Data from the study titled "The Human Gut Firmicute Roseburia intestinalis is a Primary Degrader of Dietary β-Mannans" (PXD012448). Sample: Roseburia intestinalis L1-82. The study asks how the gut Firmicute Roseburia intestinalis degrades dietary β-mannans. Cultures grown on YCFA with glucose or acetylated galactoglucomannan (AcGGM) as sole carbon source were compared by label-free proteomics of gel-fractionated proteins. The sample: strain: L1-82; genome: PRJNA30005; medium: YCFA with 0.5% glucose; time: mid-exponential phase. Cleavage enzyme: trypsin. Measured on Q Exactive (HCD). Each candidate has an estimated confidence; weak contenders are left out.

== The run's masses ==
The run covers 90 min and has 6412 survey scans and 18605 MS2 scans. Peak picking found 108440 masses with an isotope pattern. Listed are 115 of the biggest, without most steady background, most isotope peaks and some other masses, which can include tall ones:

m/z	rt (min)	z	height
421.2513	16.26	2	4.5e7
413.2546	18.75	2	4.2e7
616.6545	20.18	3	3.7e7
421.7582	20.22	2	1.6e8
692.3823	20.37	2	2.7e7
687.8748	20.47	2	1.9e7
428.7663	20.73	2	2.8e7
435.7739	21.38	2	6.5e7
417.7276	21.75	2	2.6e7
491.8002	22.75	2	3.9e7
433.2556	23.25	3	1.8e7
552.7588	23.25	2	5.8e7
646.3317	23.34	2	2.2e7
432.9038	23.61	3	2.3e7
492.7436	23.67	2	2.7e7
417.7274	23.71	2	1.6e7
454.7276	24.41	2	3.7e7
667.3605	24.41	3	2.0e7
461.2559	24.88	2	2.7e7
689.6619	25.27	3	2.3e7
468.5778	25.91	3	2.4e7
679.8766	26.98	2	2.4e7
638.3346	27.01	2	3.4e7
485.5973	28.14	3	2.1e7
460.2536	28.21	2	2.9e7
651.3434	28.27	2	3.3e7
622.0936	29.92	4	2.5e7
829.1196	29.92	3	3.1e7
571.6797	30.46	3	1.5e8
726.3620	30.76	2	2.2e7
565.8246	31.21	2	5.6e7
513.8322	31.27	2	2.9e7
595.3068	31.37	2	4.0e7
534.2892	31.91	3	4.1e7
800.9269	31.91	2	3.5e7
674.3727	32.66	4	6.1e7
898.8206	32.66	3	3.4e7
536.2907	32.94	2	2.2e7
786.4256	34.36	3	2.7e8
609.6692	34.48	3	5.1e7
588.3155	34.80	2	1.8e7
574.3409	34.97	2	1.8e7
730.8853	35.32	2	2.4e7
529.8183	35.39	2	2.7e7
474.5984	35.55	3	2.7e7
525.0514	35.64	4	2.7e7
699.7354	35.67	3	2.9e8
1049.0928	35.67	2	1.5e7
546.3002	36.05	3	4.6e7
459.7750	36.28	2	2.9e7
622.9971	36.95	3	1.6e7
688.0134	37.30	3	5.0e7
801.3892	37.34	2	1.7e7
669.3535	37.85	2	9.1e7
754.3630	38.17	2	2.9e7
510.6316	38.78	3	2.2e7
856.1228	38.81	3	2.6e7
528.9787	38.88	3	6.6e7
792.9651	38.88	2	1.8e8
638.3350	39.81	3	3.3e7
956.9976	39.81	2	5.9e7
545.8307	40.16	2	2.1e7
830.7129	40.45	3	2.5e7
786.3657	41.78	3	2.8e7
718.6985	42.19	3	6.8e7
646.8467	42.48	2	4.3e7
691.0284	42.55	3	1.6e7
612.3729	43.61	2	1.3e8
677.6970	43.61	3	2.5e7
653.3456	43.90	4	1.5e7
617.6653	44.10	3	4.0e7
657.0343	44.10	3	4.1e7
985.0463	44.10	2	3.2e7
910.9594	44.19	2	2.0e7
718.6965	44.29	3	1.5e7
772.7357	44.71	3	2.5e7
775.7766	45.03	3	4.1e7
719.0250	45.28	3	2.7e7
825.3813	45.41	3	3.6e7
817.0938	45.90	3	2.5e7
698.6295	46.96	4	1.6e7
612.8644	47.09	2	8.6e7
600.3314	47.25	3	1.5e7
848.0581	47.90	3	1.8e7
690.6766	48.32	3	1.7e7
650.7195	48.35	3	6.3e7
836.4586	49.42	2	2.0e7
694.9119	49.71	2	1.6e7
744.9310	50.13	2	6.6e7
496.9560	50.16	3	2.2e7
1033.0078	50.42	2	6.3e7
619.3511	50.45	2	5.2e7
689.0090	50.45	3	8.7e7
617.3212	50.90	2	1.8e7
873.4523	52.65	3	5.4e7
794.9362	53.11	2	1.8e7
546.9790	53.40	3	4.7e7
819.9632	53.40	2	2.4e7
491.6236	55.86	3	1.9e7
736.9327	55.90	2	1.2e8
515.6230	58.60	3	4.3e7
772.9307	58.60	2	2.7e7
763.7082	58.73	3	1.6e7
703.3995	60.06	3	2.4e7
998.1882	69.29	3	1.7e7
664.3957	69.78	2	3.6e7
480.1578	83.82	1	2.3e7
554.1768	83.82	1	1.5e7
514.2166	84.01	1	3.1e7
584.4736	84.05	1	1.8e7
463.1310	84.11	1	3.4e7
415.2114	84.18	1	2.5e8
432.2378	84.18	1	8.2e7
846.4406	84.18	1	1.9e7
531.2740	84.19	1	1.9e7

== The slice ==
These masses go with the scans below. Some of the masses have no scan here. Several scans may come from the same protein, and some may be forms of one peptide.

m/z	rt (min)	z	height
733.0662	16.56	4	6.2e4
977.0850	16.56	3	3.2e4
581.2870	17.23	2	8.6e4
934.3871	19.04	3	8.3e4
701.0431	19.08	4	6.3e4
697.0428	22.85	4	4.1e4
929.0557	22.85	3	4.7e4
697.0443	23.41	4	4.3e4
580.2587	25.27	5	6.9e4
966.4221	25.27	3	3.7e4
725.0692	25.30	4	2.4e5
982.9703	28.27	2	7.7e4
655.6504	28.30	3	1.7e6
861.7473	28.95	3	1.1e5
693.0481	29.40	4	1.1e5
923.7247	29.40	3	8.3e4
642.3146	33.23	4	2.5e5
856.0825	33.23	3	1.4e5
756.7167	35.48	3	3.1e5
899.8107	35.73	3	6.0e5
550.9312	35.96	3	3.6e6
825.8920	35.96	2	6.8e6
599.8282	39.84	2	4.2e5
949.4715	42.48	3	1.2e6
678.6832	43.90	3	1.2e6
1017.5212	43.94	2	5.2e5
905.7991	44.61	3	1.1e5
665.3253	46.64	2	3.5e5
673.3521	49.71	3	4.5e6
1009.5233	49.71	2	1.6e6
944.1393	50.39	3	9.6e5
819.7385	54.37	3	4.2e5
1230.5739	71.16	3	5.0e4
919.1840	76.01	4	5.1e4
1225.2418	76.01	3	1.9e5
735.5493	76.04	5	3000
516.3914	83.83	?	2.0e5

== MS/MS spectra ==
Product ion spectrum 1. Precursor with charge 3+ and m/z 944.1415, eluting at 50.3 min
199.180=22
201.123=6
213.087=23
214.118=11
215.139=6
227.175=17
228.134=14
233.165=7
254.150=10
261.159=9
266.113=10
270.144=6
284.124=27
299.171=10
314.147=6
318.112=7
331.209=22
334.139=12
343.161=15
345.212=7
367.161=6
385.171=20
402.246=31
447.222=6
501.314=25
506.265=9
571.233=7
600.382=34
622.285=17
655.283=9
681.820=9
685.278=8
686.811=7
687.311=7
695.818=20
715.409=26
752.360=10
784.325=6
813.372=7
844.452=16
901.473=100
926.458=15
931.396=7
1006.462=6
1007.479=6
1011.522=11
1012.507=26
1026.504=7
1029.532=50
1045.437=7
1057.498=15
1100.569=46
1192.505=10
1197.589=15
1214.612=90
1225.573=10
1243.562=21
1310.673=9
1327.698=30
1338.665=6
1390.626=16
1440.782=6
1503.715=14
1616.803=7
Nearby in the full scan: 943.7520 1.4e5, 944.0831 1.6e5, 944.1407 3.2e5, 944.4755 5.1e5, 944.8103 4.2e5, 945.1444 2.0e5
Proposed sequence: DPATGENKLMGEFLINAQGEDVVAGVR
Assignment confidence: very high, 99%
Explained peaks: internal-LI-CO = 199.180 | b2 = 213.087 | internal-LI = 227.175 | internal-IN = 228.134 | internal-FL-CO = 233.165 | internal-FL = 261.159 | b3-H2O = 266.113 | internal-PAT = 270.144 | b3 = 284.124 | internal-INA = 299.171 | internal-NAQ = 314.147 | internal-MGE = 318.112 | y3 = 331.209 | internal-GEF = 334.139 | b4-H2O = 367.161 | b4 = 385.171 | y4 = 402.246 | internal-GEFL = 447.222 | y5 = 501.314 | y10-H2O^2+ = 506.265 | b6 = 571.233 | y6 = 600.382 | b12^2+ = 622.285 | b7 = 685.278 | b13-H2O^2+ = 686.811 | b13-NH3^2+ = 687.311 | b13^2+ = 695.818 | y7 = 715.409 | b14^2+ = 752.360 | b8 = 813.372 | y8 = 844.452 | y9 = 901.473 | b9 = 926.458 | y10-H2O = 1011.522 | y10-NH3 = 1012.507 | y10 = 1029.532 | b10 = 1057.498 | y11 = 1100.569 | y12-NH3 = 1197.589 | y12 = 1214.612 | b12 = 1243.562 | y13-NH3 = 1310.673 | y13 = 1327.698 | b13 = 1390.626 | y14 = 1440.782 | b14 = 1503.715 | b15 = 1616.803

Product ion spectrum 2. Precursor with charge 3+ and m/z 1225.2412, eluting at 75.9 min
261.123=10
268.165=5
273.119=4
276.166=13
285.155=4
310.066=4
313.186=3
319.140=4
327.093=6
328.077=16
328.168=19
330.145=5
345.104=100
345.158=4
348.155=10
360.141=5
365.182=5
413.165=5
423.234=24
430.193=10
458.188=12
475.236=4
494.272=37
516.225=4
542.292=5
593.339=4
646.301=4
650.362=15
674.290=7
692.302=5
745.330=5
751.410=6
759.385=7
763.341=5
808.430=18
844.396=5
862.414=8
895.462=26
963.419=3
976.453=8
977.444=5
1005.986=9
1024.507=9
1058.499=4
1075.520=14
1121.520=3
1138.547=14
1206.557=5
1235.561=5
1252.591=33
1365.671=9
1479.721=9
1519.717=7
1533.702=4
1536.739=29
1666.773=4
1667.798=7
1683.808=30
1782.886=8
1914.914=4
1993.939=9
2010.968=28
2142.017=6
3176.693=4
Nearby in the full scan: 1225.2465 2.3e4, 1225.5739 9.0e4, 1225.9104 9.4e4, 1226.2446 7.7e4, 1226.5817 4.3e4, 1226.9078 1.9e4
Proposed sequence: DNDIPYSWGTAVNVMPMVFGNLNNESGTGVAFTR
Assignment confidence: very high, 99%
Explained peaks: internal-PY = 261.123 | y2 = 276.166 | internal-AVN = 285.155 | internal-VNV = 313.186 | internal-FGN = 319.140 | b3-H2O = 327.093 | b3-NH3 = 328.077 | internal-VMP = 328.168 | internal-PYS-H2O = 330.145 | b3 = 345.104 | internal-WGT = 345.158 | internal-PYS = 348.155 | internal-MPM = 360.141 | y3 = 423.234 | a4 = 430.193 | b4 = 458.188 | internal-PMVF = 475.236 | y4 = 494.272 | y5 = 593.339 | internal-PMVFGN = 646.301 | y6 = 650.362 | internal-PYSWGT = 692.302 | y7 = 751.410 | y8 = 808.430 | y9 = 895.462 | y19^2+ = 1005.986 | y10 = 1024.507 | y11-NH3 = 1121.520 | y11 = 1138.547 | y12-NH3 = 1235.561 | y12 = 1252.591 | y13 = 1365.671 | y14 = 1479.721 | y15-NH3 = 1519.717 | y15 = 1536.739 | y16-NH3 = 1666.773 | y16 = 1683.808 | y17 = 1782.886 | y19-NH3 = 1993.939 | y19 = 2010.968 | y20 = 2142.017

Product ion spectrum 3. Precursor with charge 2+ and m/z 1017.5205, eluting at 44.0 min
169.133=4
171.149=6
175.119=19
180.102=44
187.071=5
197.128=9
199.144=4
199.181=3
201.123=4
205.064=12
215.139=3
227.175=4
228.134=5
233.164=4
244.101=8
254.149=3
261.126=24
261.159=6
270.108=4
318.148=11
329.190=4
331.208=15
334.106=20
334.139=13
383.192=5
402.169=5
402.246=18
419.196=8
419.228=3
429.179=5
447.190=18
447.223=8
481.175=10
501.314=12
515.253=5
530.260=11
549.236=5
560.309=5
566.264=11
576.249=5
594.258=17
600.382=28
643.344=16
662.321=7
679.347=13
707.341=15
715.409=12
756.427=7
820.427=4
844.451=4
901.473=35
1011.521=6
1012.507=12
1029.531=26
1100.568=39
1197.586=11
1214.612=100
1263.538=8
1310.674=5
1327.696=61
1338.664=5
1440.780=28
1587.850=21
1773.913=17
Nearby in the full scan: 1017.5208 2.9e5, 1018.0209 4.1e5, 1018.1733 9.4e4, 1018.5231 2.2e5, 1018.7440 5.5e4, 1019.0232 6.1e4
Relative to scan 1, this peptide measures about 796.38 Da lighter. The peaks in common include scan 1's y7, y8, y9, y10, y11, y12, y13 and y14. Shifted by that mass: scan 1's b10 to 261.126 (b2 here), b12 to 447.190 (b4 here), b13 to 594.258 (b5 here), b14 to 707.341 (b6 here), b15 to 820.427 (b7 here).
Proposed sequence: LM[Oxidation]GEFLINAQGEDVVAGVR
Assignment confidence: very high, 99%
Explained peaks: internal-VV-CO = 171.149 | y1 = 175.119 | internal-GE = 187.071 | b2-CH4SO = 197.128 | internal-VV = 199.144 | internal-LI-CO = 199.181 | internal-M[Oxidation]G = 205.064 | internal-LI = 227.175 | internal-IN = 228.134 | internal-FL-CO = 233.164 | b3-CH4SO = 254.149 | b2 = 261.126 | internal-FL = 261.159 | b3 = 318.148 | y3 = 331.208 | internal-M[Oxidation]GE = 334.106 | internal-GEF = 334.139 | b4-CH4SO = 383.192 | y4 = 402.246 | a4 = 419.196 | b4-H2O = 429.179 | b4 = 447.190 | internal-GEFL = 447.223 | internal-M[Oxidation]GEF = 481.175 | y5 = 501.314 | b5-CH4SO = 530.260 | a5 = 566.264 | b5-H2O = 576.249 | b5 = 594.258 | y6 = 600.382 | b6-CH4SO = 643.344 | a6 = 679.347 | b6 = 707.341 | y7 = 715.409 | b7-CH4SO = 756.427 | b7 = 820.427 | y8 = 844.451 | y9 = 901.473 | y10-H2O = 1011.521 | y10-NH3 = 1012.507 | y10 = 1029.531 | y11 = 1100.568 | y12-NH3 = 1197.586 | y12 = 1214.612 | y13-NH3 = 1310.674 | y13 = 1327.696 | y14 = 1440.780 | y15 = 1587.850 | y17 = 1773.913

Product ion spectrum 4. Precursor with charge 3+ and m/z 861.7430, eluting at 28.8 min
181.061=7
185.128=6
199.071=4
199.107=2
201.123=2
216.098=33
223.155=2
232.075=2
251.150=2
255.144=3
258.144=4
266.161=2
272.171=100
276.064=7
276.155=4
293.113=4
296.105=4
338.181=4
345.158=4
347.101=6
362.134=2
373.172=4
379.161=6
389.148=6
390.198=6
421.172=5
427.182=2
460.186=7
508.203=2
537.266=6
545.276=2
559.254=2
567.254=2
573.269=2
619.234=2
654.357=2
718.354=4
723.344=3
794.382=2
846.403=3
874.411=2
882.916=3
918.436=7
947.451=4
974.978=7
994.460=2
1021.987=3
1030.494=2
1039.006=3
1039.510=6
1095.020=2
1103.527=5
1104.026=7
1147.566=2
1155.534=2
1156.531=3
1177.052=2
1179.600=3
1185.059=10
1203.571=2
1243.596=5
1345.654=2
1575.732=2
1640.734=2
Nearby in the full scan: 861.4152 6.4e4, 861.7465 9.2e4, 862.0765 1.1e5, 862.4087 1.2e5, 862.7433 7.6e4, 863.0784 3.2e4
Proposed sequence: IAC[Carbamidomethyl]DLVDEGHKTPEEAVAM[Oxidation]IDPR isolated at M+1
Assignment confidence: moderate, 80%
Explained peaks: b2 = 185.128 | y2-NH3 = 255.144 | y2 = 272.171 | b3 = 345.158 | internal-AC[Carbamidomethyl]D = 347.101 | internal-C[Carbamidomethyl]DL = 389.148 | internal-PEEA = 427.182 | b4 = 460.186 | a5 = 545.276 | b5 = 573.269 | y6-CH4SO = 654.357 | y6 = 718.354 | y11-CH4SO = 1179.600 | y11 = 1243.596

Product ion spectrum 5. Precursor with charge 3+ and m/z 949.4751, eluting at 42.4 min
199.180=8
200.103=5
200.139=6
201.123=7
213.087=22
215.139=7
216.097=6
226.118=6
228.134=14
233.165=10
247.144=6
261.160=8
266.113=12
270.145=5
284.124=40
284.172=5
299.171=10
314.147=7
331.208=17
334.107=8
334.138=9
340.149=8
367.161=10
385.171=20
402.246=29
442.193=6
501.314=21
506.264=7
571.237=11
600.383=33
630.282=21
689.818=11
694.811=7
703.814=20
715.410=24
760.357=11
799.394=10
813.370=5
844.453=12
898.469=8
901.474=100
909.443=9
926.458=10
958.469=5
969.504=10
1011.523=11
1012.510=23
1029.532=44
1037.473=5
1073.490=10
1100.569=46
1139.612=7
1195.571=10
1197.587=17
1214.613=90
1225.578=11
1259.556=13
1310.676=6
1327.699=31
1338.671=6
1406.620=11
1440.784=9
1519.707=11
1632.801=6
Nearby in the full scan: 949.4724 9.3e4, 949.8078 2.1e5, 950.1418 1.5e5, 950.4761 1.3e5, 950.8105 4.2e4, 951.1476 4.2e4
Against scan 1, the neutral mass is about 16.00 Da heavier. Shared peaks include scan 1's y7, y8, y9, y10, y11, y12, y13 and y14. Moved by the same mass, divided by the ion's charge: scan 1's b10 to 1073.490, b12 to 1259.556, b12^2+ to 630.282, b13 to 1406.620, b13^2+ to 703.814.
Proposed sequence: DPATGENKLM[Oxidation]GEFLINAQGEDVVAGVR
Assignment confidence: very high, 99%
Explained peaks: internal-AQ = 200.103 | internal-IN-CO = 200.139 | b2 = 213.087 | internal-IN = 228.134 | internal-FL-CO = 233.165 | internal-FL = 261.160 | b3-H2O = 266.113 | internal-PAT = 270.145 | b3 = 284.124 | internal-INA = 299.171 | internal-NAQ = 314.147 | y3 = 331.208 | internal-M[Oxidation]GE = 334.107 | internal-GEF = 334.138 | b4-H2O = 367.161 | b4 = 385.171 | y4 = 402.246 | b5 = 442.193 | y5 = 501.314 | y10-H2O^2+ = 506.264 | b6 = 571.237 | y6 = 600.383 | b12^2+ = 630.282 | b13-H2O^2+ = 694.811 | b13^2+ = 703.814 | y7 = 715.410 | b14^2+ = 760.357 | b8 = 813.370 | y8 = 844.453 | a9 = 898.469 | y9 = 901.474 | b17^2+ = 909.443 | b9 = 926.458 | y10-H2O = 1011.523 | y10-NH3 = 1012.510 | y10 = 1029.532 | b10 = 1073.490 | y11 = 1100.569 | y12-NH3 = 1197.587 | y12 = 1214.613 | b12 = 1259.556 | y13-NH3 = 1310.676 | y13 = 1327.699 | b13 = 1406.620 | y14 = 1440.784 | b14 = 1519.707 | b15 = 1632.801

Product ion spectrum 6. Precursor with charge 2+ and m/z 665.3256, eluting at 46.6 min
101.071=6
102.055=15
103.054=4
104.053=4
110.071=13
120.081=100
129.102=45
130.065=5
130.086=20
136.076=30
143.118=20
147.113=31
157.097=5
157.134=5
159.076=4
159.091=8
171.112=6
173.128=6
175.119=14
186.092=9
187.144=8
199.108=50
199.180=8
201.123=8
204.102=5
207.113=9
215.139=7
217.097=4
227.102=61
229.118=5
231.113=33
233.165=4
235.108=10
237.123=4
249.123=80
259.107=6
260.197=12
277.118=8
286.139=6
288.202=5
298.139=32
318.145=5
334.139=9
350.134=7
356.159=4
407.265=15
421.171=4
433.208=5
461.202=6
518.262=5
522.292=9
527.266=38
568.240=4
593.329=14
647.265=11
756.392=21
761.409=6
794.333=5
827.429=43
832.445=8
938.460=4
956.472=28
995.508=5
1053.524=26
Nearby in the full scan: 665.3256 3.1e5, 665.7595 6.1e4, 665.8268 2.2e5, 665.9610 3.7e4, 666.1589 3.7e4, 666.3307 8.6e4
Proposed sequence: EFPEAYADFLK
Assignment confidence: very high, 99%
Explained peaks: a1 = 102.055 | imm(F) = 120.081 | y1-H2O = 129.102 | y1-NH3 = 130.086 | imm(Y) = 136.076 | y1 = 147.113 | internal-PE-CO = 199.108 | internal-AY-CO = 207.113 | internal-PE = 227.102 | internal-AY = 235.108 | a2 = 249.123 | b2-H2O = 259.107 | y2 = 260.197 | b2 = 277.118 | internal-PEA = 298.139 | internal-ADF = 334.139 | internal-YAD = 350.134 | b3-H2O = 356.159 | y3 = 407.265 | internal-AYAD = 421.171 | internal-PEAY = 461.202 | y9-H2O^2+ = 518.262 | y4 = 522.292 | y9^2+ = 527.266 | y5 = 593.329 | internal-PEAYAD = 647.265 | y6 = 756.392 | y7 = 827.429 | y8-H2O = 938.460 | y8 = 956.472 | y9 = 1053.524

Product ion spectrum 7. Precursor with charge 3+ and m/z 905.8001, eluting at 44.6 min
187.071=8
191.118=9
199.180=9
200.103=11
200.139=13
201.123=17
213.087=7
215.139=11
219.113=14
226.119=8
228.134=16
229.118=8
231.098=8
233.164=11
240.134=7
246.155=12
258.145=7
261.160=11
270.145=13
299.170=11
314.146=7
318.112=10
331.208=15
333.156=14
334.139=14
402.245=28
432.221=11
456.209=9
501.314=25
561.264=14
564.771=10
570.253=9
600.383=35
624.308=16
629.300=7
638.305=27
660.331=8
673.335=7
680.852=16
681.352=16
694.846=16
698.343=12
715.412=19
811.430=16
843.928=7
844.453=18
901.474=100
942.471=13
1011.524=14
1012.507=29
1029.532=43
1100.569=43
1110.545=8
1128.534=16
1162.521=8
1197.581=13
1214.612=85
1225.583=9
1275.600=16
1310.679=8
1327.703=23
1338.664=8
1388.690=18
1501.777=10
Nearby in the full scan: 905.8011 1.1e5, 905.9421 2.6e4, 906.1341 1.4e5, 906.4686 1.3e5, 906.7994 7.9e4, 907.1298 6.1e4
Against scan 1, this peptide measures about 115.02 Da lighter. Recurring here: scan 1's y6, y7, y8, y9, y10, y11, y12 and y13. Shifted by that mass: that scan's b4 to 270.145 (b3 here), b6 to 456.209 (b5 here), b7 to 570.253 (b6 here), b8 to 698.343 (b7 here), b9 to 811.430 (b8 here).
Proposed sequence: PATGENKLMGEFLINAQGEDVVAGVR
Assignment confidence: very high, 99%
Explained peaks: internal-GE = 187.071 | internal-AQ = 200.103 | internal-IN-CO = 200.139 | internal-IN = 228.134 | internal-FL-CO = 233.164 | internal-FL = 261.160 | b3 = 270.145 | internal-INA = 299.170 | internal-NAQ = 314.146 | internal-MGE = 318.112 | y3 = 331.208 | internal-GEF = 334.139 | y4 = 402.245 | b5 = 456.209 | y5 = 501.314 | b11^2+ = 564.771 | b6 = 570.253 | y6 = 600.383 | b12-H2O^2+ = 629.300 | b12^2+ = 638.305 | b13^2+ = 694.846 | b7 = 698.343 | y7 = 715.412 | b8 = 811.430 | b16^2+ = 843.928 | y8 = 844.453 | y9 = 901.474 | b9 = 942.471 | y10-H2O = 1011.524 | y10-NH3 = 1012.507 | y10 = 1029.532 | y11 = 1100.569 | b11 = 1128.534 | y12-NH3 = 1197.581 | y12 = 1214.612 | b12 = 1275.600 | y13-NH3 = 1310.679 | y13 = 1327.703 | b13 = 1388.690 | b14 = 1501.777

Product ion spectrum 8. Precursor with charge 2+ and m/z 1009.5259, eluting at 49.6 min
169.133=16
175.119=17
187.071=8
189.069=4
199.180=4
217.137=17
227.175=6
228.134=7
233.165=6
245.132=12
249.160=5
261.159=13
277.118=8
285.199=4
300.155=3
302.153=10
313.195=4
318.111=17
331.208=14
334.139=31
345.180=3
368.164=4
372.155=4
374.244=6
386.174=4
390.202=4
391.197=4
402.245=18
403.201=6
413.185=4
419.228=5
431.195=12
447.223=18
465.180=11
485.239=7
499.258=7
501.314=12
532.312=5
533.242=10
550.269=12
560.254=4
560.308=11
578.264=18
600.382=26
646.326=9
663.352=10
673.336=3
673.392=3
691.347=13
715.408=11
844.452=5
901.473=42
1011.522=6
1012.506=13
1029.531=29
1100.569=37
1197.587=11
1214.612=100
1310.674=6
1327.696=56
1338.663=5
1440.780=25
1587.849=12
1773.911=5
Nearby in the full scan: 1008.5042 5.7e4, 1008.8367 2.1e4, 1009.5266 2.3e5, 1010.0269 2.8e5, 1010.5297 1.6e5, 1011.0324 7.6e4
Compared with scan 3, this peptide measures about 15.99 Da lighter. Recurring here: that scan's y9, y10, y11, y12, y13, y14, y15 and y17. Moved by the same mass: scan 3's b2 to 245.132, b3 to 302.153, b4 to 431.195, b5 to 578.264, b6 to 691.347.
Proposed sequence: LMGEFLINAQGEDVVAGVR
Assignment confidence: very high, 99%
Explained peaks: y1 = 175.119 | internal-GE = 187.071 | internal-MG = 189.069 | internal-LI-CO = 199.180 | a2 = 217.137 | internal-LI = 227.175 | internal-IN = 228.134 | internal-FL-CO = 233.165 | b2 = 245.132 | internal-FL = 261.159 | internal-EF = 277.118 | b3 = 302.153 | internal-MGE = 318.111 | y3 = 331.208 | internal-GEF = 334.139 | internal-FLI = 374.244 | internal-EFL = 390.202 | y4 = 402.245 | a4 = 403.201 | b4-H2O = 413.185 | b4 = 431.195 | internal-GEFL = 447.223 | internal-MGEF = 465.180 | y5 = 501.314 | a5 = 550.269 | b5-H2O = 560.254 | b5 = 578.264 | y6 = 600.382 | a6 = 663.352 | b6-H2O = 673.336 | b6 = 691.347 | y7 = 715.408 | y8 = 844.452 | y9 = 901.473 | y10-H2O = 1011.522 | y10-NH3 = 1012.506 | y10 = 1029.531 | y11 = 1100.569 | y12-NH3 = 1197.587 | y12 = 1214.612 | y13-NH3 = 1310.674 | y13 = 1327.696 | y14 = 1440.780 | y15 = 1587.849 | y17 = 1773.911

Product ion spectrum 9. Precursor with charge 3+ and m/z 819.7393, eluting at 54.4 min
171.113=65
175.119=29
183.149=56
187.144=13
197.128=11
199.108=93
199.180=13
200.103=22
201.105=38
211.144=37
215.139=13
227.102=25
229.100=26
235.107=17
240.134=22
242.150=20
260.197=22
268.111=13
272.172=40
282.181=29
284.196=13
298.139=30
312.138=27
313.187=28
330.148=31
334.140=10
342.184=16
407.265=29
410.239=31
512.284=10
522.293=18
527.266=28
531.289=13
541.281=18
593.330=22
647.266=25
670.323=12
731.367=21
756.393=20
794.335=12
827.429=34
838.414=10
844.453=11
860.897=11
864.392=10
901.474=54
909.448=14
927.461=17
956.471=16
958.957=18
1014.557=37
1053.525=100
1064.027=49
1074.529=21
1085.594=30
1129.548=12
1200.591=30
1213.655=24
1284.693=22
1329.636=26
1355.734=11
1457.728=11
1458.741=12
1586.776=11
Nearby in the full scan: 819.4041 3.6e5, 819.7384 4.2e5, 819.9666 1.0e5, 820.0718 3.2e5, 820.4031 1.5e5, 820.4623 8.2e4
Proposed sequence: TPMPIAQMEKEFPEAYADFLK isolated at M+1
Assignment confidence: very high, 99%
Explained peaks: a2 = 171.113 | internal-PI-CO = 183.149 | b2 = 199.108 | internal-AQ = 200.103 | internal-PM-CO = 201.105 | internal-PI = 211.144 | internal-PE = 227.102 | internal-PM = 229.100 | internal-AY = 235.107 | y2 = 260.197 | internal-PIA = 282.181 | internal-PEA = 298.139 | b3-H2O = 312.138 | internal-IAQ = 313.187 | b3 = 330.148 | internal-ADF = 334.140 | internal-MPI = 342.184 | y3 = 407.265 | internal-PIAQ = 410.239 | y4 = 522.293 | y9^2+ = 527.266 | internal-PIAQM = 541.281 | y5 = 593.330 | internal-PEAYAD = 647.266 | internal-PIAQME = 670.323 | y6 = 756.393 | y7 = 827.429 | y8 = 956.471 | y16^2+ = 958.957 | y9 = 1053.525 | y18^2+ = 1064.027 | y19^2+ = 1129.548 | y10 = 1200.591 | y11 = 1329.636 | y12 = 1457.728 | y12 isotope = 1458.741 | y13 = 1586.776

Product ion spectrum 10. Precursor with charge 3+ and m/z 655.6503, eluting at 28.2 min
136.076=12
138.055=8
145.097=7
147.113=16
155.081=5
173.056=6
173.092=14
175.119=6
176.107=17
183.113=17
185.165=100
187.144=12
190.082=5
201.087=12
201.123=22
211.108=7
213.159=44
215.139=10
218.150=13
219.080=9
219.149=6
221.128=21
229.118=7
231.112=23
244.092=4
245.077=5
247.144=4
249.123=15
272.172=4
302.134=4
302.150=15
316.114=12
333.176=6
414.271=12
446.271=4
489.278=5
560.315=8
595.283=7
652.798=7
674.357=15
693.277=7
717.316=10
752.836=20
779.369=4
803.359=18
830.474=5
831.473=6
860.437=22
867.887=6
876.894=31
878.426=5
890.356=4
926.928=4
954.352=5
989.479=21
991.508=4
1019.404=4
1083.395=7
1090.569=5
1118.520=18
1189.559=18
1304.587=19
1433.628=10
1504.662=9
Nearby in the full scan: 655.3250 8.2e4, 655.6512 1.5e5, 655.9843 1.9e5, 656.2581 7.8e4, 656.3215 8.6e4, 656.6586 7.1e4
Proposed sequence: IVFTAEDAEEWNARGEK
Assignment confidence: very high, 99%
Explained peaks: internal-TA-CO = 145.097 | y1 = 147.113 | internal-TA-H2O = 155.081 | internal-TA = 173.092 | a2 = 185.165 | internal-AE = 201.087 | b2 = 213.159 | internal-VF-CO = 219.149 | internal-FT-CO = 221.128 | internal-FT-H2O = 231.112 | internal-ED = 245.077 | internal-VF = 247.144 | internal-FT = 249.123 | internal-TAE = 302.134 | internal-AED = 316.114 | y3 = 333.176 | y4 = 489.278 | y5 = 560.315 | y10^2+ = 595.283 | y11^2+ = 652.798 | y6 = 674.357 | y12^2+ = 717.316 | y13^2+ = 752.836 | y14^2+ = 803.359 | y7 = 860.437 | y15-H2O^2+ = 867.887 | y15^2+ = 876.894 | y8 = 989.479 | y9 = 1118.520 | y10 = 1189.559 | y11 = 1304.587 | y12 = 1433.628 | y13 = 1504.662

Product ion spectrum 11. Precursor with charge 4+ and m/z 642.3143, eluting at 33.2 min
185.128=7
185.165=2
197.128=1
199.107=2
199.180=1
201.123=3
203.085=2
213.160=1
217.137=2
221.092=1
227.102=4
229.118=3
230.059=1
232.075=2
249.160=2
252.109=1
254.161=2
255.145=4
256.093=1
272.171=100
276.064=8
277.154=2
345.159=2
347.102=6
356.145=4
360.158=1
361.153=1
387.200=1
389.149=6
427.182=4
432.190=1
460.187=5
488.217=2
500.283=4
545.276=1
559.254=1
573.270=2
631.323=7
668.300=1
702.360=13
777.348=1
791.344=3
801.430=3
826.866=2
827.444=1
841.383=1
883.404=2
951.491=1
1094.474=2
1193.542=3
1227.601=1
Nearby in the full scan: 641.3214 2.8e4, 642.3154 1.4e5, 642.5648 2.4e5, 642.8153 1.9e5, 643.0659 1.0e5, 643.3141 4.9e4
Proposed sequence: IAC[Carbamidomethyl]DLVDEGHKTPEEAVAMIDPR
Assignment confidence: very high, 99%
Explained peaks: b2 = 185.128 | internal-LV-CO = 185.165 | internal-TP = 199.107 | internal-DL-CO = 201.123 | internal-AM = 203.085 | internal-LV = 213.160 | internal-PE = 227.102 | internal-DL = 229.118 | internal-AC[Carbamidomethyl] = 232.075 | y2-H2O = 254.161 | y2-NH3 = 255.145 | y2 = 272.171 | internal-C[Carbamidomethyl]D = 276.064 | b3 = 345.159 | internal-AC[Carbamidomethyl]D = 347.102 | internal-PEE = 356.145 | internal-MID = 360.158 | y3 = 387.200 | internal-C[Carbamidomethyl]DL = 389.149 | internal-PEEA = 427.182 | a4 = 432.190 | b4 = 460.187 | internal-C[Carbamidomethyl]DLV = 488.217 | y4 = 500.283 | a5 = 545.276 | b5 = 573.270 | y5 = 631.323 | y6 = 702.360 | y7 = 801.430 | b16^2+ = 883.404 | y11 = 1227.601

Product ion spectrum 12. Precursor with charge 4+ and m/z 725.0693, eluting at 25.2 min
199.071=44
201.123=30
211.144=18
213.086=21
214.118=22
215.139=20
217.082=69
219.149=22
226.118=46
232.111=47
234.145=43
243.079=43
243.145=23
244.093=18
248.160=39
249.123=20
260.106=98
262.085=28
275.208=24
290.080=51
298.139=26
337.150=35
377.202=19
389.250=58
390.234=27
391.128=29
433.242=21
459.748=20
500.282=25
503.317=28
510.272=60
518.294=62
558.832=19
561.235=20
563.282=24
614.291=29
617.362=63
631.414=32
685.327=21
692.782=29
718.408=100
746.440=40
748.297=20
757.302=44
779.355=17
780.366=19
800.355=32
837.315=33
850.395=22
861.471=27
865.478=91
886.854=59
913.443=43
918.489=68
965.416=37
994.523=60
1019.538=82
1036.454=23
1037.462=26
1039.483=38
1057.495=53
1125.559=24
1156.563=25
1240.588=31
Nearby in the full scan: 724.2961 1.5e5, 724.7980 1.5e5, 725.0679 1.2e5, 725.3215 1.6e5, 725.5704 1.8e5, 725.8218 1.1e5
Proposed sequence: VC[Carbamidomethyl]ETLENHYHDMQDMEFTVENKK
Assignment confidence: high, 90%
Explained peaks: a2 = 232.111 | b2 = 260.106 | y2 = 275.208 | y3 = 389.250 | internal-C[Carbamidomethyl]ET = 391.128 | y7^2+ = 433.242 | y4-H2O = 500.282 | y4 = 518.294 | y9^2+ = 563.282 | y5 = 617.362 | y6 = 718.408 | y7 = 865.478 | b14^2+ = 886.854 | b8-H2O = 965.416 | y8 = 994.523 | y9 = 1125.559 | y10 = 1240.588

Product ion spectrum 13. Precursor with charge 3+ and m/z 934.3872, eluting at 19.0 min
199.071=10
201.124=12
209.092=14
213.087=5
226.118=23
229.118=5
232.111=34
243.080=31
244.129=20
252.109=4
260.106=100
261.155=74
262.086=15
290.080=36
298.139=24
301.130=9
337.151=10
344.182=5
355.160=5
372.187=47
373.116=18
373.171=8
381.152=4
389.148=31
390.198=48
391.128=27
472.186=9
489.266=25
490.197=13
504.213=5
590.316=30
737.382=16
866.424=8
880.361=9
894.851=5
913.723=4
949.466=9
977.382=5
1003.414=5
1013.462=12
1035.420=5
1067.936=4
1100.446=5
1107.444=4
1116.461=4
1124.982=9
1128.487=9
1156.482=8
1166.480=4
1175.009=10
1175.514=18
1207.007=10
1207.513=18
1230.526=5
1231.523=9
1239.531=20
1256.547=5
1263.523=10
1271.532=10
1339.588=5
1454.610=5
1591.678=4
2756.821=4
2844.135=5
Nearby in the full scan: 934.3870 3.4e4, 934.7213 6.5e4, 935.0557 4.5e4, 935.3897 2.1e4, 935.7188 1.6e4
Proposed sequence: VC[Carbamidomethyl]ETLENHYHDM[Oxidation]QDM[Oxidation]EFTVENK
Assignment confidence: very high, 99%
Explained peaks: internal-TV = 201.124 | internal-VE = 229.118 | a2 = 232.111 | y2-NH3 = 244.129 | internal-NH = 252.109 | b2 = 260.106 | y2 = 261.155 | internal-C[Carbamidomethyl]E-CO = 262.086 | internal-C[Carbamidomethyl]E = 290.080 | internal-HY = 301.130 | internal-ETL = 344.182 | y3-H2O = 372.187 | internal-C[Carbamidomethyl]ET-H2O = 373.116 | y3-NH3 = 373.171 | internal-ENH = 381.152 | b3 = 389.148 | y3 = 390.198 | internal-C[Carbamidomethyl]ET = 391.128 | b4-H2O = 472.186 | y4 = 489.266 | b4 = 490.197 | internal-C[Carbamidomethyl]ETL = 504.213 | y5 = 590.316 | y6 = 737.382 | y7 = 866.424 | b14^2+ = 894.851 | y8-CH4SO = 949.466 | y16-CH4SO^2+ = 1003.414 | y8 = 1013.462 | y16^2+ = 1035.420 | y9 = 1128.487 | y18^2+ = 1156.482 | y19-CH4SO^2+ = 1175.009 | y19-CH4SO^2+ isotope = 1175.514 | y19^2+ = 1207.007 | y19^2+ isotope = 1207.513 | y20-CH4SO^2+ = 1239.531 | y10 = 1256.547 | y20^2+ = 1271.532 | y11-CH4SO = 1339.588 | y12-CH4SO = 1454.610 | y13-CH4SO = 1591.678

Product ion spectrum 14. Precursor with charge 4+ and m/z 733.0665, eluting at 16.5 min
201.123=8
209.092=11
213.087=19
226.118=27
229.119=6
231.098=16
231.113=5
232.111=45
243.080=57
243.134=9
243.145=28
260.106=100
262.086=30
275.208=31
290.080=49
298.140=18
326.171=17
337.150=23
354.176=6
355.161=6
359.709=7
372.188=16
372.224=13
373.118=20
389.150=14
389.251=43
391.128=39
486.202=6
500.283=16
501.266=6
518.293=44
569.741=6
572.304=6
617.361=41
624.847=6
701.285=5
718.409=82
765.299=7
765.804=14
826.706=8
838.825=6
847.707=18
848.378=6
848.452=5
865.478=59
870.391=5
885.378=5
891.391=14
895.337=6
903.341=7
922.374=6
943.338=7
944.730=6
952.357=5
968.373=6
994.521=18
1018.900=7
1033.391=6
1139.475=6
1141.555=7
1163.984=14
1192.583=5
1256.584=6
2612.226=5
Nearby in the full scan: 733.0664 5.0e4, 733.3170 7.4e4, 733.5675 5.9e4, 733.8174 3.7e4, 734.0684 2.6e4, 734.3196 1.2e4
Against scan 12, this peptide measures about 31.99 Da heavier. Recurring here: that scan's b2, y2, y3, y4, y5, y6, y7 and y8.
Proposed sequence: VC[Carbamidomethyl]ETLENHYHDM[Oxidation]QDM[Oxidation]EFTVENKK
Assignment confidence: very high, 99%
Explained peaks: internal-TV = 201.123 | internal-ET-H2O = 213.087 | internal-VE = 229.119 | internal-ET = 231.098 | a2 = 232.111 | internal-LE = 243.134 | internal-NK = 243.145 | b2 = 260.106 | internal-C[Carbamidomethyl]E-CO = 262.086 | y2 = 275.208 | internal-C[Carbamidomethyl]E = 290.080 | internal-ENK-H2O = 354.176 | y6^2+ = 359.709 | internal-ENK = 372.188 | y3-NH3 = 372.224 | internal-C[Carbamidomethyl]ET-H2O = 373.118 | b3 = 389.150 | y3 = 389.251 | internal-C[Carbamidomethyl]ET = 391.128 | y4-H2O = 500.283 | y4-NH3 = 501.266 | y4 = 518.293 | y5 = 617.361 | y6 = 718.409 | y20^3+ = 847.707 | y7-NH3 = 848.452 | y7 = 865.478 | b15^2+ = 968.373 | y8 = 994.521 | y9 = 1141.555 | y18^2+ = 1163.984 | y10-CH4SO = 1192.583 | y10 = 1256.584

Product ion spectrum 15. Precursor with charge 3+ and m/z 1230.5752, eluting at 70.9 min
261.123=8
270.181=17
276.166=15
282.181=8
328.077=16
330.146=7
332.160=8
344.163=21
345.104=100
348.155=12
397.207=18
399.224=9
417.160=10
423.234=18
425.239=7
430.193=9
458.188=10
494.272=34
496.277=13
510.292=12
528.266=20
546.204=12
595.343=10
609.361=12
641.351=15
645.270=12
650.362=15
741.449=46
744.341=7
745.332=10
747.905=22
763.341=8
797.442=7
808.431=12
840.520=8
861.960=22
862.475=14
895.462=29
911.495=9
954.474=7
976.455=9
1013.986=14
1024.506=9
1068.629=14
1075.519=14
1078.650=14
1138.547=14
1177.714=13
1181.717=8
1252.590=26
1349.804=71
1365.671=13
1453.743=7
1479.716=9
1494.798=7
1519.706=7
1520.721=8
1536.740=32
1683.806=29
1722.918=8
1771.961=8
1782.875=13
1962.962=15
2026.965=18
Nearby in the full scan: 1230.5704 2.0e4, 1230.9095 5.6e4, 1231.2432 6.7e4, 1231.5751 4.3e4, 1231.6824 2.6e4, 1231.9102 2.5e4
Compared with scan 2, this peptide measures about 16.00 Da heavier. Recurring here: that scan's y10, y11, y12, y13, y14, y15, y16 and y17. Moved by the same mass, divided by the ion's charge: that scan's y19 to 2026.965, y19^2+ to 1013.986.
Proposed sequence: DNDIPYSWGTAVNVMPM[Oxidation]VFGNLNNESGTGVAFTR
Assignment confidence: very high, 98%
Explained peaks: internal-PY = 261.123 | y2 = 276.166 | b3-NH3 = 328.077 | internal-PYS-H2O = 330.146 | internal-PM[Oxidation]V = 344.163 | b3 = 345.104 | internal-PYS = 348.155 | y3 = 423.234 | a4 = 430.193 | b4 = 458.188 | y4 = 494.272 | y6 = 650.362 | y8 = 808.431 | y9 = 895.462 | y19^2+ = 1013.986 | y10 = 1024.506 | y11 = 1138.547 | y12 = 1252.590 | y13 = 1365.671 | y14 = 1479.716 | y15-NH3 = 1519.706 | y15-NH3 isotope = 1520.721 | y15 = 1536.740 | y16 = 1683.806 | y17 = 1782.875 | y19-CH4SO = 1962.962 | y19 = 2026.965

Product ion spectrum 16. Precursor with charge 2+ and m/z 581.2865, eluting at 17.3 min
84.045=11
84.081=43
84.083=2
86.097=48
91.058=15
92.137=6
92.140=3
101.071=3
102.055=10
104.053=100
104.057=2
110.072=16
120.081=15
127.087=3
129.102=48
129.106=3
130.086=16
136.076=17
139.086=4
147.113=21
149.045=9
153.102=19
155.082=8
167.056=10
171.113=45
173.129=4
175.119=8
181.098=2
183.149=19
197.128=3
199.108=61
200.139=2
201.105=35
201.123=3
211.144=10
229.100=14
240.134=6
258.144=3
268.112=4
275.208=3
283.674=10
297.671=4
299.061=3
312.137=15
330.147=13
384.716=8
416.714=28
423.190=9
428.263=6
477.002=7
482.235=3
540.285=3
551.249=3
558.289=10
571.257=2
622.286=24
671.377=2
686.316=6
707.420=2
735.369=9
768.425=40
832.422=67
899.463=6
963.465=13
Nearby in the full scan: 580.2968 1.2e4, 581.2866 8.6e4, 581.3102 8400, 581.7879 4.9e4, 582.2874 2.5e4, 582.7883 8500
Proposed sequence: TPMPIAQM[Oxidation]EK
Assignment confidence: very high, 99%
Explained peaks: imm(E-H2O) = 84.045 | imm(K-NH3) = 84.081 | imm(L/I) = 86.097 | imm(Q) = 101.071 | imm(E) = 102.055 | imm(M) = 104.053 | y1-H2O = 129.102 | y1-NH3 = 130.086 | y1 = 147.113 | a2 = 171.113 | b2-H2O = 181.098 | internal-PI-CO = 183.149 | b2 = 199.108 | internal-PM-CO = 201.105 | internal-PI = 211.144 | internal-PM = 229.100 | y2-H2O = 258.144 | b3-H2O = 312.137 | b3 = 330.147 | y7-CH4SO^2+ = 384.716 | y7^2+ = 416.714 | y3 = 423.190 | y8^2+ = 482.235 | b5 = 540.285 | y4 = 551.249 | y5-CH4SO = 558.289 | y5 = 622.286 | internal-PIAQM[Oxidation]E = 686.316 | y6 = 735.369 | y7-CH4SO = 768.425 | y7 = 832.422 | y8-CH4SO = 899.463 | y8 = 963.465

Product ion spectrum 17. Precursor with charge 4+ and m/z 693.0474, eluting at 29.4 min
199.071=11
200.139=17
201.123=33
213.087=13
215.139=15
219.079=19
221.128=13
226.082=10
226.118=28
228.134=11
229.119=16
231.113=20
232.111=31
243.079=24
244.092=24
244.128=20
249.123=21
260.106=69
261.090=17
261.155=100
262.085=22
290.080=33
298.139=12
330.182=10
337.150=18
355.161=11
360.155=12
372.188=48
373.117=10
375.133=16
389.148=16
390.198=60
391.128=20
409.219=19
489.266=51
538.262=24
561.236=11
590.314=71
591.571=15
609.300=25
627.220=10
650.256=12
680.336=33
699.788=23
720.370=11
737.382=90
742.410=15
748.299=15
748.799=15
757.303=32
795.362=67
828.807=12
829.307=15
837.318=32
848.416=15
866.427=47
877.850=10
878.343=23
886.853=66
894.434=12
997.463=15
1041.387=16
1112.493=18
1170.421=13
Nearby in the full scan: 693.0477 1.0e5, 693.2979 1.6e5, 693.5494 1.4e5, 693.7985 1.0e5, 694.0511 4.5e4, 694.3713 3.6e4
Compared with scan 13, the neutral mass is about 31.98 Da lighter. The peaks in common include scan 13's b2, b3, y2, y3, y4, y5, y6 and y7.
Proposed sequence: VC[Carbamidomethyl]ETLENHYHDMQDMEFTVENK
Assignment confidence: very high, 99%
Explained peaks: internal-TV = 201.123 | internal-TL = 215.139 | internal-FT-CO = 221.128 | internal-EN-H2O = 226.082 | internal-VE = 229.119 | internal-FT-H2O = 231.113 | a2 = 232.111 | internal-ME-H2O = 243.079 | internal-EN = 244.092 | y2-NH3 = 244.128 | internal-FT = 249.123 | b2 = 260.106 | internal-ME = 261.090 | y2 = 261.155 | internal-C[Carbamidomethyl]E-CO = 262.085 | internal-C[Carbamidomethyl]E = 290.080 | y3-H2O = 372.188 | internal-C[Carbamidomethyl]ET-H2O = 373.117 | internal-DMQ = 375.133 | b3 = 389.148 | y3 = 390.198 | internal-C[Carbamidomethyl]ET = 391.128 | y4 = 489.266 | y5 = 590.314 | b14^3+ = 591.571 | b11^2+ = 699.788 | y6 = 737.382 | y7-H2O = 848.416 | y7 = 866.427 | b14-H2O^2+ = 877.850 | b14-NH3^2+ = 878.343 | b14^2+ = 886.853 | y8 = 997.463 | y9 = 1112.493
Another precursor seems to contribute: AKEMIFTC[Carbamidomethyl]DSVDAAEAYR/3 at m/z 692.99, with b2 = 200.139 | y3 = 409.219 | y4 = 538.262 | y5 = 609.300 | y6 = 680.336 | b6 = 720.370 | y7 = 795.362 | y8 = 894.434

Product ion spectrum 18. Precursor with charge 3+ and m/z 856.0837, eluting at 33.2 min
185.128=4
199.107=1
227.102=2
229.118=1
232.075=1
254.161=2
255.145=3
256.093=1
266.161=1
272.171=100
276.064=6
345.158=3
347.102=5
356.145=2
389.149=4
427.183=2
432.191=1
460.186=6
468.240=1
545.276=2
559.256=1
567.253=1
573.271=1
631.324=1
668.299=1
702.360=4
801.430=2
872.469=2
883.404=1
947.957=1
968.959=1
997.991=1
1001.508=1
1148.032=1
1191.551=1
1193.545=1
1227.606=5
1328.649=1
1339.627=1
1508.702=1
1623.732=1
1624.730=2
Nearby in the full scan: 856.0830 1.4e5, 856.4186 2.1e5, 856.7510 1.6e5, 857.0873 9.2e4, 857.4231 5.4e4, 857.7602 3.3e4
Same neutral mass as scan 11, in a different charge state and at about the same time. The peaks in common include scan 11's b4, b5, b16^2+, y2, y5, y6, y7 and y11.
Proposed sequence: IAC[Carbamidomethyl]DLVDEGHKTPEEAVAMIDPR
Assignment confidence: very high, 99%
Explained peaks: b2 = 185.128 | internal-TP = 199.107 | internal-PE = 227.102 | internal-DL = 229.118 | internal-AC[Carbamidomethyl] = 232.075 | y2-H2O = 254.161 | y2-NH3 = 255.145 | internal-HK = 266.161 | y2 = 272.171 | internal-C[Carbamidomethyl]D = 276.064 | b3 = 345.158 | internal-AC[Carbamidomethyl]D = 347.102 | internal-PEE = 356.145 | internal-C[Carbamidomethyl]DL = 389.149 | internal-PEEA = 427.183 | a4 = 432.191 | b4 = 460.186 | a5 = 545.276 | b5 = 573.271 | y5 = 631.324 | y6 = 702.360 | y7 = 801.430 | y8 = 872.469 | b16^2+ = 883.404 | y17^2+ = 947.957 | y9 = 1001.508 | b21^2+ = 1148.032 | y21^2+ = 1191.551 | y11 = 1227.606 | y12 = 1328.649 | b12 = 1339.627

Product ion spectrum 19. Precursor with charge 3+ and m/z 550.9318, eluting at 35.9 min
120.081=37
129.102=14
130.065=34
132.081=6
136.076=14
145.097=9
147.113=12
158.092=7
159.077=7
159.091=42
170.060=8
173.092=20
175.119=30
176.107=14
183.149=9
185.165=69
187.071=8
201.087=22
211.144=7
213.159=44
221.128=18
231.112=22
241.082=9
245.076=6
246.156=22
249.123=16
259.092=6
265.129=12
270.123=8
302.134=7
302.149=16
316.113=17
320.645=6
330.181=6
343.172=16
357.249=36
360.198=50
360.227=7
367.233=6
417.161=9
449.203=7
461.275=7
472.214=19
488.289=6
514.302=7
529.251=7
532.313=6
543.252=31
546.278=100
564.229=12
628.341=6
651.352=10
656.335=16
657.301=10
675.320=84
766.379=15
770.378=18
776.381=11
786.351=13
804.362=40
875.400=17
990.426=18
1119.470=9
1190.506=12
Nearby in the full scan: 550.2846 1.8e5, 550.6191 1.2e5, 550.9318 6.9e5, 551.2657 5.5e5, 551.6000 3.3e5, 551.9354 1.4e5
Relative to scan 10, the neutral mass is about 314.16 Da lighter. Recurring here: scan 10's b2. Moved by the same mass: scan 10's y4 to 175.119 (y1 here), y5 to 246.156 (y2 here), y6 to 360.198 (y3 here), y7 to 546.278 (y4 here), y8 to 675.320 (y5 here).
Proposed sequence: IVFTAEDAEEWNAR
Assignment confidence: very high, 99%
Explained peaks: imm(F) = 120.081 | internal-TA-CO = 145.097 | y1-NH3 = 158.092 | internal-DA-CO = 159.077 | imm(W) = 159.091 | internal-TA = 173.092 | y1 = 175.119 | a2 = 185.165 | internal-DA = 187.071 | internal-AE = 201.087 | b2 = 213.159 | internal-FT-CO = 221.128 | internal-FT-H2O = 231.112 | internal-EE-H2O = 241.082 | internal-ED = 245.076 | y2 = 246.156 | internal-FT = 249.123 | internal-EE = 259.092 | y4-NH3^2+ = 265.129 | internal-TAE = 302.134 | internal-AED = 316.113 | y3-NH3 = 343.172 | y3 = 360.198 | b3 = 360.227 | internal-TAED = 417.161 | internal-FTAE = 449.203 | b4 = 461.275 | b5-H2O = 514.302 | y4-NH3 = 529.251 | b5 = 532.313 | y4 = 546.278 | y5 = 675.320 | b7 = 776.381 | y6-H2O = 786.351 | y6 = 804.362 | y7 = 875.400 | y8 = 990.426 | y9 = 1119.470 | y10 = 1190.506

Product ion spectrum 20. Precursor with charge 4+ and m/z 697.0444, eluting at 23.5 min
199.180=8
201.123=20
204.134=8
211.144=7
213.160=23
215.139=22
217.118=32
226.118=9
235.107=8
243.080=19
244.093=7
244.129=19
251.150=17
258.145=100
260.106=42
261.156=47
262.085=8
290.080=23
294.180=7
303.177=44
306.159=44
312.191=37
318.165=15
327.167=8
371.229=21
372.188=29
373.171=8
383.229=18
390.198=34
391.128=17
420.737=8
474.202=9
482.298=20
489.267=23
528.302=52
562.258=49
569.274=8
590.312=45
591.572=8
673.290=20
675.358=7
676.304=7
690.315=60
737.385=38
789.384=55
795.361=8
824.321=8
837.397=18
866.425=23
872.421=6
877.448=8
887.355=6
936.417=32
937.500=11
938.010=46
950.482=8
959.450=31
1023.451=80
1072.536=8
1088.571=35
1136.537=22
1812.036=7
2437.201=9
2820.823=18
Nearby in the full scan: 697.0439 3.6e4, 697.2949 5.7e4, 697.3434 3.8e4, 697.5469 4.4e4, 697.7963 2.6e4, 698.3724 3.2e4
Relative to scan 13, the neutral mass is about 15.99 Da lighter. Shared peaks include scan 13's b2, y2, y3, y4, y5, y6 and y7.
Proposed sequence: VC[Carbamidomethyl]ETLENHYHDMQDM[Oxidation]EFTVENK
Assignment confidence: low, 60%
Runners-up: VC[Carbamidomethyl]ETLENHYHDM[Oxidation]QDMEFTVENK (very low, 30%)
Same sequence; the site is what is uncertain.
Explained peaks (first sequence): y2-NH3 = 244.129 | b2 = 260.106 | y2 = 261.156 | y3-H2O = 372.188 | y3-NH3 = 373.171 | y3 = 390.198 | internal-C[Carbamidomethyl]ET = 391.128 | y4 = 489.267 | y5 = 590.312 | b14^3+ = 591.572 | y6 = 737.385 | y7 = 866.425

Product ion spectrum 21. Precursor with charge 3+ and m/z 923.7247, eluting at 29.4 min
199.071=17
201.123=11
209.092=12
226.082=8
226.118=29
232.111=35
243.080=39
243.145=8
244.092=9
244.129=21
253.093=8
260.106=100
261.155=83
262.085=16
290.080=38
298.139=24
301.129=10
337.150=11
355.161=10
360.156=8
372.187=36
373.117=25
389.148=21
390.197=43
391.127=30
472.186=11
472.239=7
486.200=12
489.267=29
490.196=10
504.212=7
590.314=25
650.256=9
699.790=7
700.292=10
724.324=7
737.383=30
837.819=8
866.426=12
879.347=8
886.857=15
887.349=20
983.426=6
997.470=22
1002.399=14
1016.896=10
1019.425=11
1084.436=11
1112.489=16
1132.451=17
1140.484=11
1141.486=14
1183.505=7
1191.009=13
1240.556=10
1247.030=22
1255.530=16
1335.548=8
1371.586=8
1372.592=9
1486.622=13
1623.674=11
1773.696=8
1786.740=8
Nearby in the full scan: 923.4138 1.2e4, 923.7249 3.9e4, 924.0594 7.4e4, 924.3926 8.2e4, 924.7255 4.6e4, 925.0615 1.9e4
The same neutral mass as scan 17, at another charge and at about the same time. Shared peaks include that scan's y2, y3, y4, y5, y6, y7, y8 and y9.
Proposed sequence: VC[Carbamidomethyl]ETLENHYHDMQDMEFTVENK
Assignment confidence: very high, 99%
Explained peaks: internal-TV = 201.123 | internal-EN-H2O = 226.082 | a2 = 232.111 | y2-H2O = 243.145 | internal-EN = 244.092 | y2-NH3 = 244.129 | internal-HD = 253.093 | b2 = 260.106 | y2 = 261.155 | internal-C[Carbamidomethyl]E-CO = 262.085 | internal-C[Carbamidomethyl]E = 290.080 | internal-HY = 301.129 | y3-H2O = 372.187 | internal-C[Carbamidomethyl]ET-H2O = 373.117 | b3 = 389.148 | y3 = 390.197 | internal-C[Carbamidomethyl]ET = 391.127 | b4-H2O = 472.186 | y4-NH3 = 472.239 | y4 = 489.267 | b4 = 490.196 | internal-C[Carbamidomethyl]ETL = 504.212 | y5 = 590.314 | b11^2+ = 699.790 | b11^2+ isotope = 700.292 | y6 = 737.383 | y7 = 866.426 | b14^2+ = 886.857 | b8 = 983.426 | y8 = 997.470 | b16^2+ = 1016.896 | y16^2+ = 1019.425 | y9 = 1112.489 | y18^2+ = 1140.484 | y19^2+ = 1191.009 | y10 = 1240.556 | y20-NH3^2+ = 1247.030 | y20^2+ = 1255.530 | y21^2+ = 1335.548 | y11 = 1371.586 | y11 isotope = 1372.592 | y12 = 1486.622 | y13 = 1623.674 | y14 = 1786.740

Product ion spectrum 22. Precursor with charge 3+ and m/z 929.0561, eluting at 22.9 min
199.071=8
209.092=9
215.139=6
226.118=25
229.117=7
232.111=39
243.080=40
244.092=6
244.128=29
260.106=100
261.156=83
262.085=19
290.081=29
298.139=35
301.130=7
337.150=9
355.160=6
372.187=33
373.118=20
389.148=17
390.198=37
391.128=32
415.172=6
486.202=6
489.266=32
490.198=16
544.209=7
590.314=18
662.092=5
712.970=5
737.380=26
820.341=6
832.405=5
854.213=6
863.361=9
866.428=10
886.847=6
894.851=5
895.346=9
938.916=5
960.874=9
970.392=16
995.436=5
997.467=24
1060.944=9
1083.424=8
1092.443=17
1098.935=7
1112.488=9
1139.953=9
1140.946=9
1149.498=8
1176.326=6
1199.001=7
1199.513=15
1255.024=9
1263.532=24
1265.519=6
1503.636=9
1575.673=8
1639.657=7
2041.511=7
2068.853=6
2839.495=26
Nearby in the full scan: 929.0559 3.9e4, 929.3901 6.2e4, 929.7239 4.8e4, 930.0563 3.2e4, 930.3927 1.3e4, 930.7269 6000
Relative to scan 13, the neutral mass is about 15.99 Da lighter. The peaks in common include that scan's b4, b14^2+, y2, y3, y4, y5, y6 and y7. Shifted by that mass, divided by the ion's charge: scan 13's y8 to 997.467, y9 to 1112.488, y19^2+ to 1199.001, y20^2+ to 1263.532.
Proposed sequence: VC[Carbamidomethyl]ETLENHYHDM[Oxidation]QDMEFTVENK
Assignment confidence: very high, 99%
Explained peaks: internal-TL = 215.139 | internal-VE = 229.117 | a2 = 232.111 | internal-EN = 244.092 | y2-NH3 = 244.128 | b2 = 260.106 | y2 = 261.156 | internal-C[Carbamidomethyl]E-CO = 262.085 | internal-C[Carbamidomethyl]E = 290.081 | internal-HY = 301.130 | y3-H2O = 372.187 | internal-C[Carbamidomethyl]ET-H2O = 373.118 | b3 = 389.148 | y3 = 390.198 | internal-C[Carbamidomethyl]ET = 391.128 | internal-NHY = 415.172 | y4 = 489.266 | b4 = 490.198 | y5 = 590.314 | y6 = 737.380 | y13^2+ = 820.341 | y7 = 866.428 | b14^2+ = 894.851 | b14^2+ isotope = 895.346 | y15^2+ = 970.392 | y8 = 997.467 | y17-NH3^2+ = 1083.424 | y9 = 1112.488 | b18-H2O^2+ = 1139.953 | y19^2+ = 1199.001 | y19^2+ isotope = 1199.513 | y20-NH3^2+ = 1255.024 | y20^2+ = 1263.532 | y13-CH4SO = 1575.673 | y13 = 1639.657

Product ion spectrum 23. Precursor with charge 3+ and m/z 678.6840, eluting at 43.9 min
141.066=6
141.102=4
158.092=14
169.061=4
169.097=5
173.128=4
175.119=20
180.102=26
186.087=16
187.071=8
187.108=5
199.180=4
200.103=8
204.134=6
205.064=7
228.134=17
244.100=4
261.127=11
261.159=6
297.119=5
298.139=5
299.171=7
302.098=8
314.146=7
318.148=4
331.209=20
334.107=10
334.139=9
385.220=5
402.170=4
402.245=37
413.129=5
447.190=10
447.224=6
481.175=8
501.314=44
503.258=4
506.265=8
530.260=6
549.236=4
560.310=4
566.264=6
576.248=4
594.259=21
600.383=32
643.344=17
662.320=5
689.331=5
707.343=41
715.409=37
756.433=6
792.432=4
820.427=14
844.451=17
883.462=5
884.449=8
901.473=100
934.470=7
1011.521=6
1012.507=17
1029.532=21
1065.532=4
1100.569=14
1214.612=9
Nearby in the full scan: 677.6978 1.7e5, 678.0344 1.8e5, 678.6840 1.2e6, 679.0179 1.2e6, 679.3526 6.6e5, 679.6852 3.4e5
The same neutral mass as scan 3, at another charge and at about the same time. The peaks in common include scan 3's y5, y6, y7, y8, y9, y10, y11 and y12.
Proposed sequence: LM[Oxidation]GEFLINAQGEDVVAGVR
Assignment confidence: very high, 99%
Explained peaks: y1-NH3 = 158.092 | internal-GE-H2O = 169.061 | y1 = 175.119 | internal-NA = 186.087 | internal-GE = 187.071 | internal-AQ = 200.103 | internal-M[Oxidation]G = 205.064 | internal-IN = 228.134 | b2 = 261.127 | internal-FL = 261.159 | internal-INA = 299.171 | internal-GED = 302.098 | internal-NAQ = 314.146 | b3 = 318.148 | y3 = 331.209 | internal-M[Oxidation]GE = 334.107 | internal-GEF = 334.139 | y4-NH3 = 385.220 | y4 = 402.245 | b4 = 447.190 | internal-GEFL = 447.224 | internal-M[Oxidation]GEF = 481.175 | y5 = 501.314 | y10-H2O^2+ = 506.265 | b5-CH4SO = 530.260 | a5 = 566.264 | b5-H2O = 576.248 | b5 = 594.259 | y6 = 600.383 | b6-CH4SO = 643.344 | b6-H2O = 689.331 | b6 = 707.343 | y7 = 715.409 | b7-CH4SO = 756.433 | a7 = 792.432 | b7 = 820.427 | y8 = 844.451 | y9-H2O = 883.462 | y9-NH3 = 884.449 | y9 = 901.473 | b8 = 934.470 | y10-H2O = 1011.521 | y10-NH3 = 1012.507 | y10 = 1029.532 | y11 = 1100.569 | y12 = 1214.612

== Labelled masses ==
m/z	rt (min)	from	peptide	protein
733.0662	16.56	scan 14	VC[Carbamidomethyl]ETLENHYHDM[Oxidation]QDM[Oxidation]EFTVENKK	ppdK
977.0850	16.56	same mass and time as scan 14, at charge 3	VC[Carbamidomethyl]ETLENHYHDM[Oxidation]QDM[Oxidation]EFTVENKK	ppdK
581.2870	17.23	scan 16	TPMPIAQM[Oxidation]EK	ppdK
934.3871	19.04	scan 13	VC[Carbamidomethyl]ETLENHYHDM[Oxidation]QDM[Oxidation]EFTVENK	ppdK
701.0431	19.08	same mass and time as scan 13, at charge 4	VC[Carbamidomethyl]ETLENHYHDM[Oxidation]QDM[Oxidation]EFTVENK	ppdK
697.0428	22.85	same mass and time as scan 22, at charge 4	VC[Carbamidomethyl]ETLENHYHDM[Oxidation]QDMEFTVENK	ppdK
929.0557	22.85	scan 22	VC[Carbamidomethyl]ETLENHYHDM[Oxidation]QDMEFTVENK	ppdK
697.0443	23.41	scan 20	VC[Carbamidomethyl]ETLENHYHDMQDM[Oxidation]EFTVENK (site uncertain)	ppdK
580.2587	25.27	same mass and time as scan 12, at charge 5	VC[Carbamidomethyl]ETLENHYHDMQDMEFTVENKK	ppdK
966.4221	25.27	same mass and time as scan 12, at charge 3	VC[Carbamidomethyl]ETLENHYHDMQDMEFTVENKK	ppdK
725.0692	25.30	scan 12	VC[Carbamidomethyl]ETLENHYHDMQDMEFTVENKK	ppdK
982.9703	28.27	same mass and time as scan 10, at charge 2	IVFTAEDAEEWNARGEK	ppdK
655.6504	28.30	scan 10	IVFTAEDAEEWNARGEK	ppdK
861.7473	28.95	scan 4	IAC[Carbamidomethyl]DLVDEGHKTPEEAVAM[Oxidation]IDPR isolated at M+1 (uncertain)	ppdK, if the peptide is right
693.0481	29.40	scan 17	VC[Carbamidomethyl]ETLENHYHDMQDMEFTVENK	ppdK
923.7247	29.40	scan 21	VC[Carbamidomethyl]ETLENHYHDMQDMEFTVENK	ppdK
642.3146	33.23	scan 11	IAC[Carbamidomethyl]DLVDEGHKTPEEAVAMIDPR	ppdK
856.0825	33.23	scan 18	IAC[Carbamidomethyl]DLVDEGHKTPEEAVAMIDPR	ppdK
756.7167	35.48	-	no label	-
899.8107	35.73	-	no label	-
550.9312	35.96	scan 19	IVFTAEDAEEWNAR	ppdK
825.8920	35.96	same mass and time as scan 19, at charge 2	IVFTAEDAEEWNAR	ppdK
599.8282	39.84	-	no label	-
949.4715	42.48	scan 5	DPATGENKLM[Oxidation]GEFLINAQGEDVVAGVR	ppdK
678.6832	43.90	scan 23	LM[Oxidation]GEFLINAQGEDVVAGVR	ppdK
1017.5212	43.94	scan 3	LM[Oxidation]GEFLINAQGEDVVAGVR	ppdK
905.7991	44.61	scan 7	PATGENKLMGEFLINAQGEDVVAGVR	ppdK
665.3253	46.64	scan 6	EFPEAYADFLK	ppdK
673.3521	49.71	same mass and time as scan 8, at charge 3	LMGEFLINAQGEDVVAGVR	ppdK
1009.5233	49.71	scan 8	LMGEFLINAQGEDVVAGVR	ppdK
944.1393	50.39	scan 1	DPATGENKLMGEFLINAQGEDVVAGVR	ppdK
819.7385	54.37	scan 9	TPMPIAQMEKEFPEAYADFLK isolated at M+1	ppdK
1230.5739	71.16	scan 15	DNDIPYSWGTAVNVMPM[Oxidation]VFGNLNNESGTGVAFTR	ppdK
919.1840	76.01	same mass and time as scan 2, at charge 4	DNDIPYSWGTAVNVMPMVFGNLNNESGTGVAFTR	ppdK
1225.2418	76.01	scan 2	DNDIPYSWGTAVNVMPMVFGNLNNESGTGVAFTR	ppdK
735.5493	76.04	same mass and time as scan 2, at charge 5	DNDIPYSWGTAVNVMPMVFGNLNNESGTGVAFTR	ppdK
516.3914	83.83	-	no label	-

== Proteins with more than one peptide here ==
- Scans 1, 2, 3, 5, 6, 7, 8, 9, 10, 11, 12, 13, 14, 15, 16, 17, 18, 19, 20, 21, 22 and 23: 12 peptides of Pyruvate, phosphate dikinase (ppdK, A0AAQ2UFV3). These scans cover residues 229-333, 352-374 and 410-426 of its 880 residues. Scan 4 may belong here too.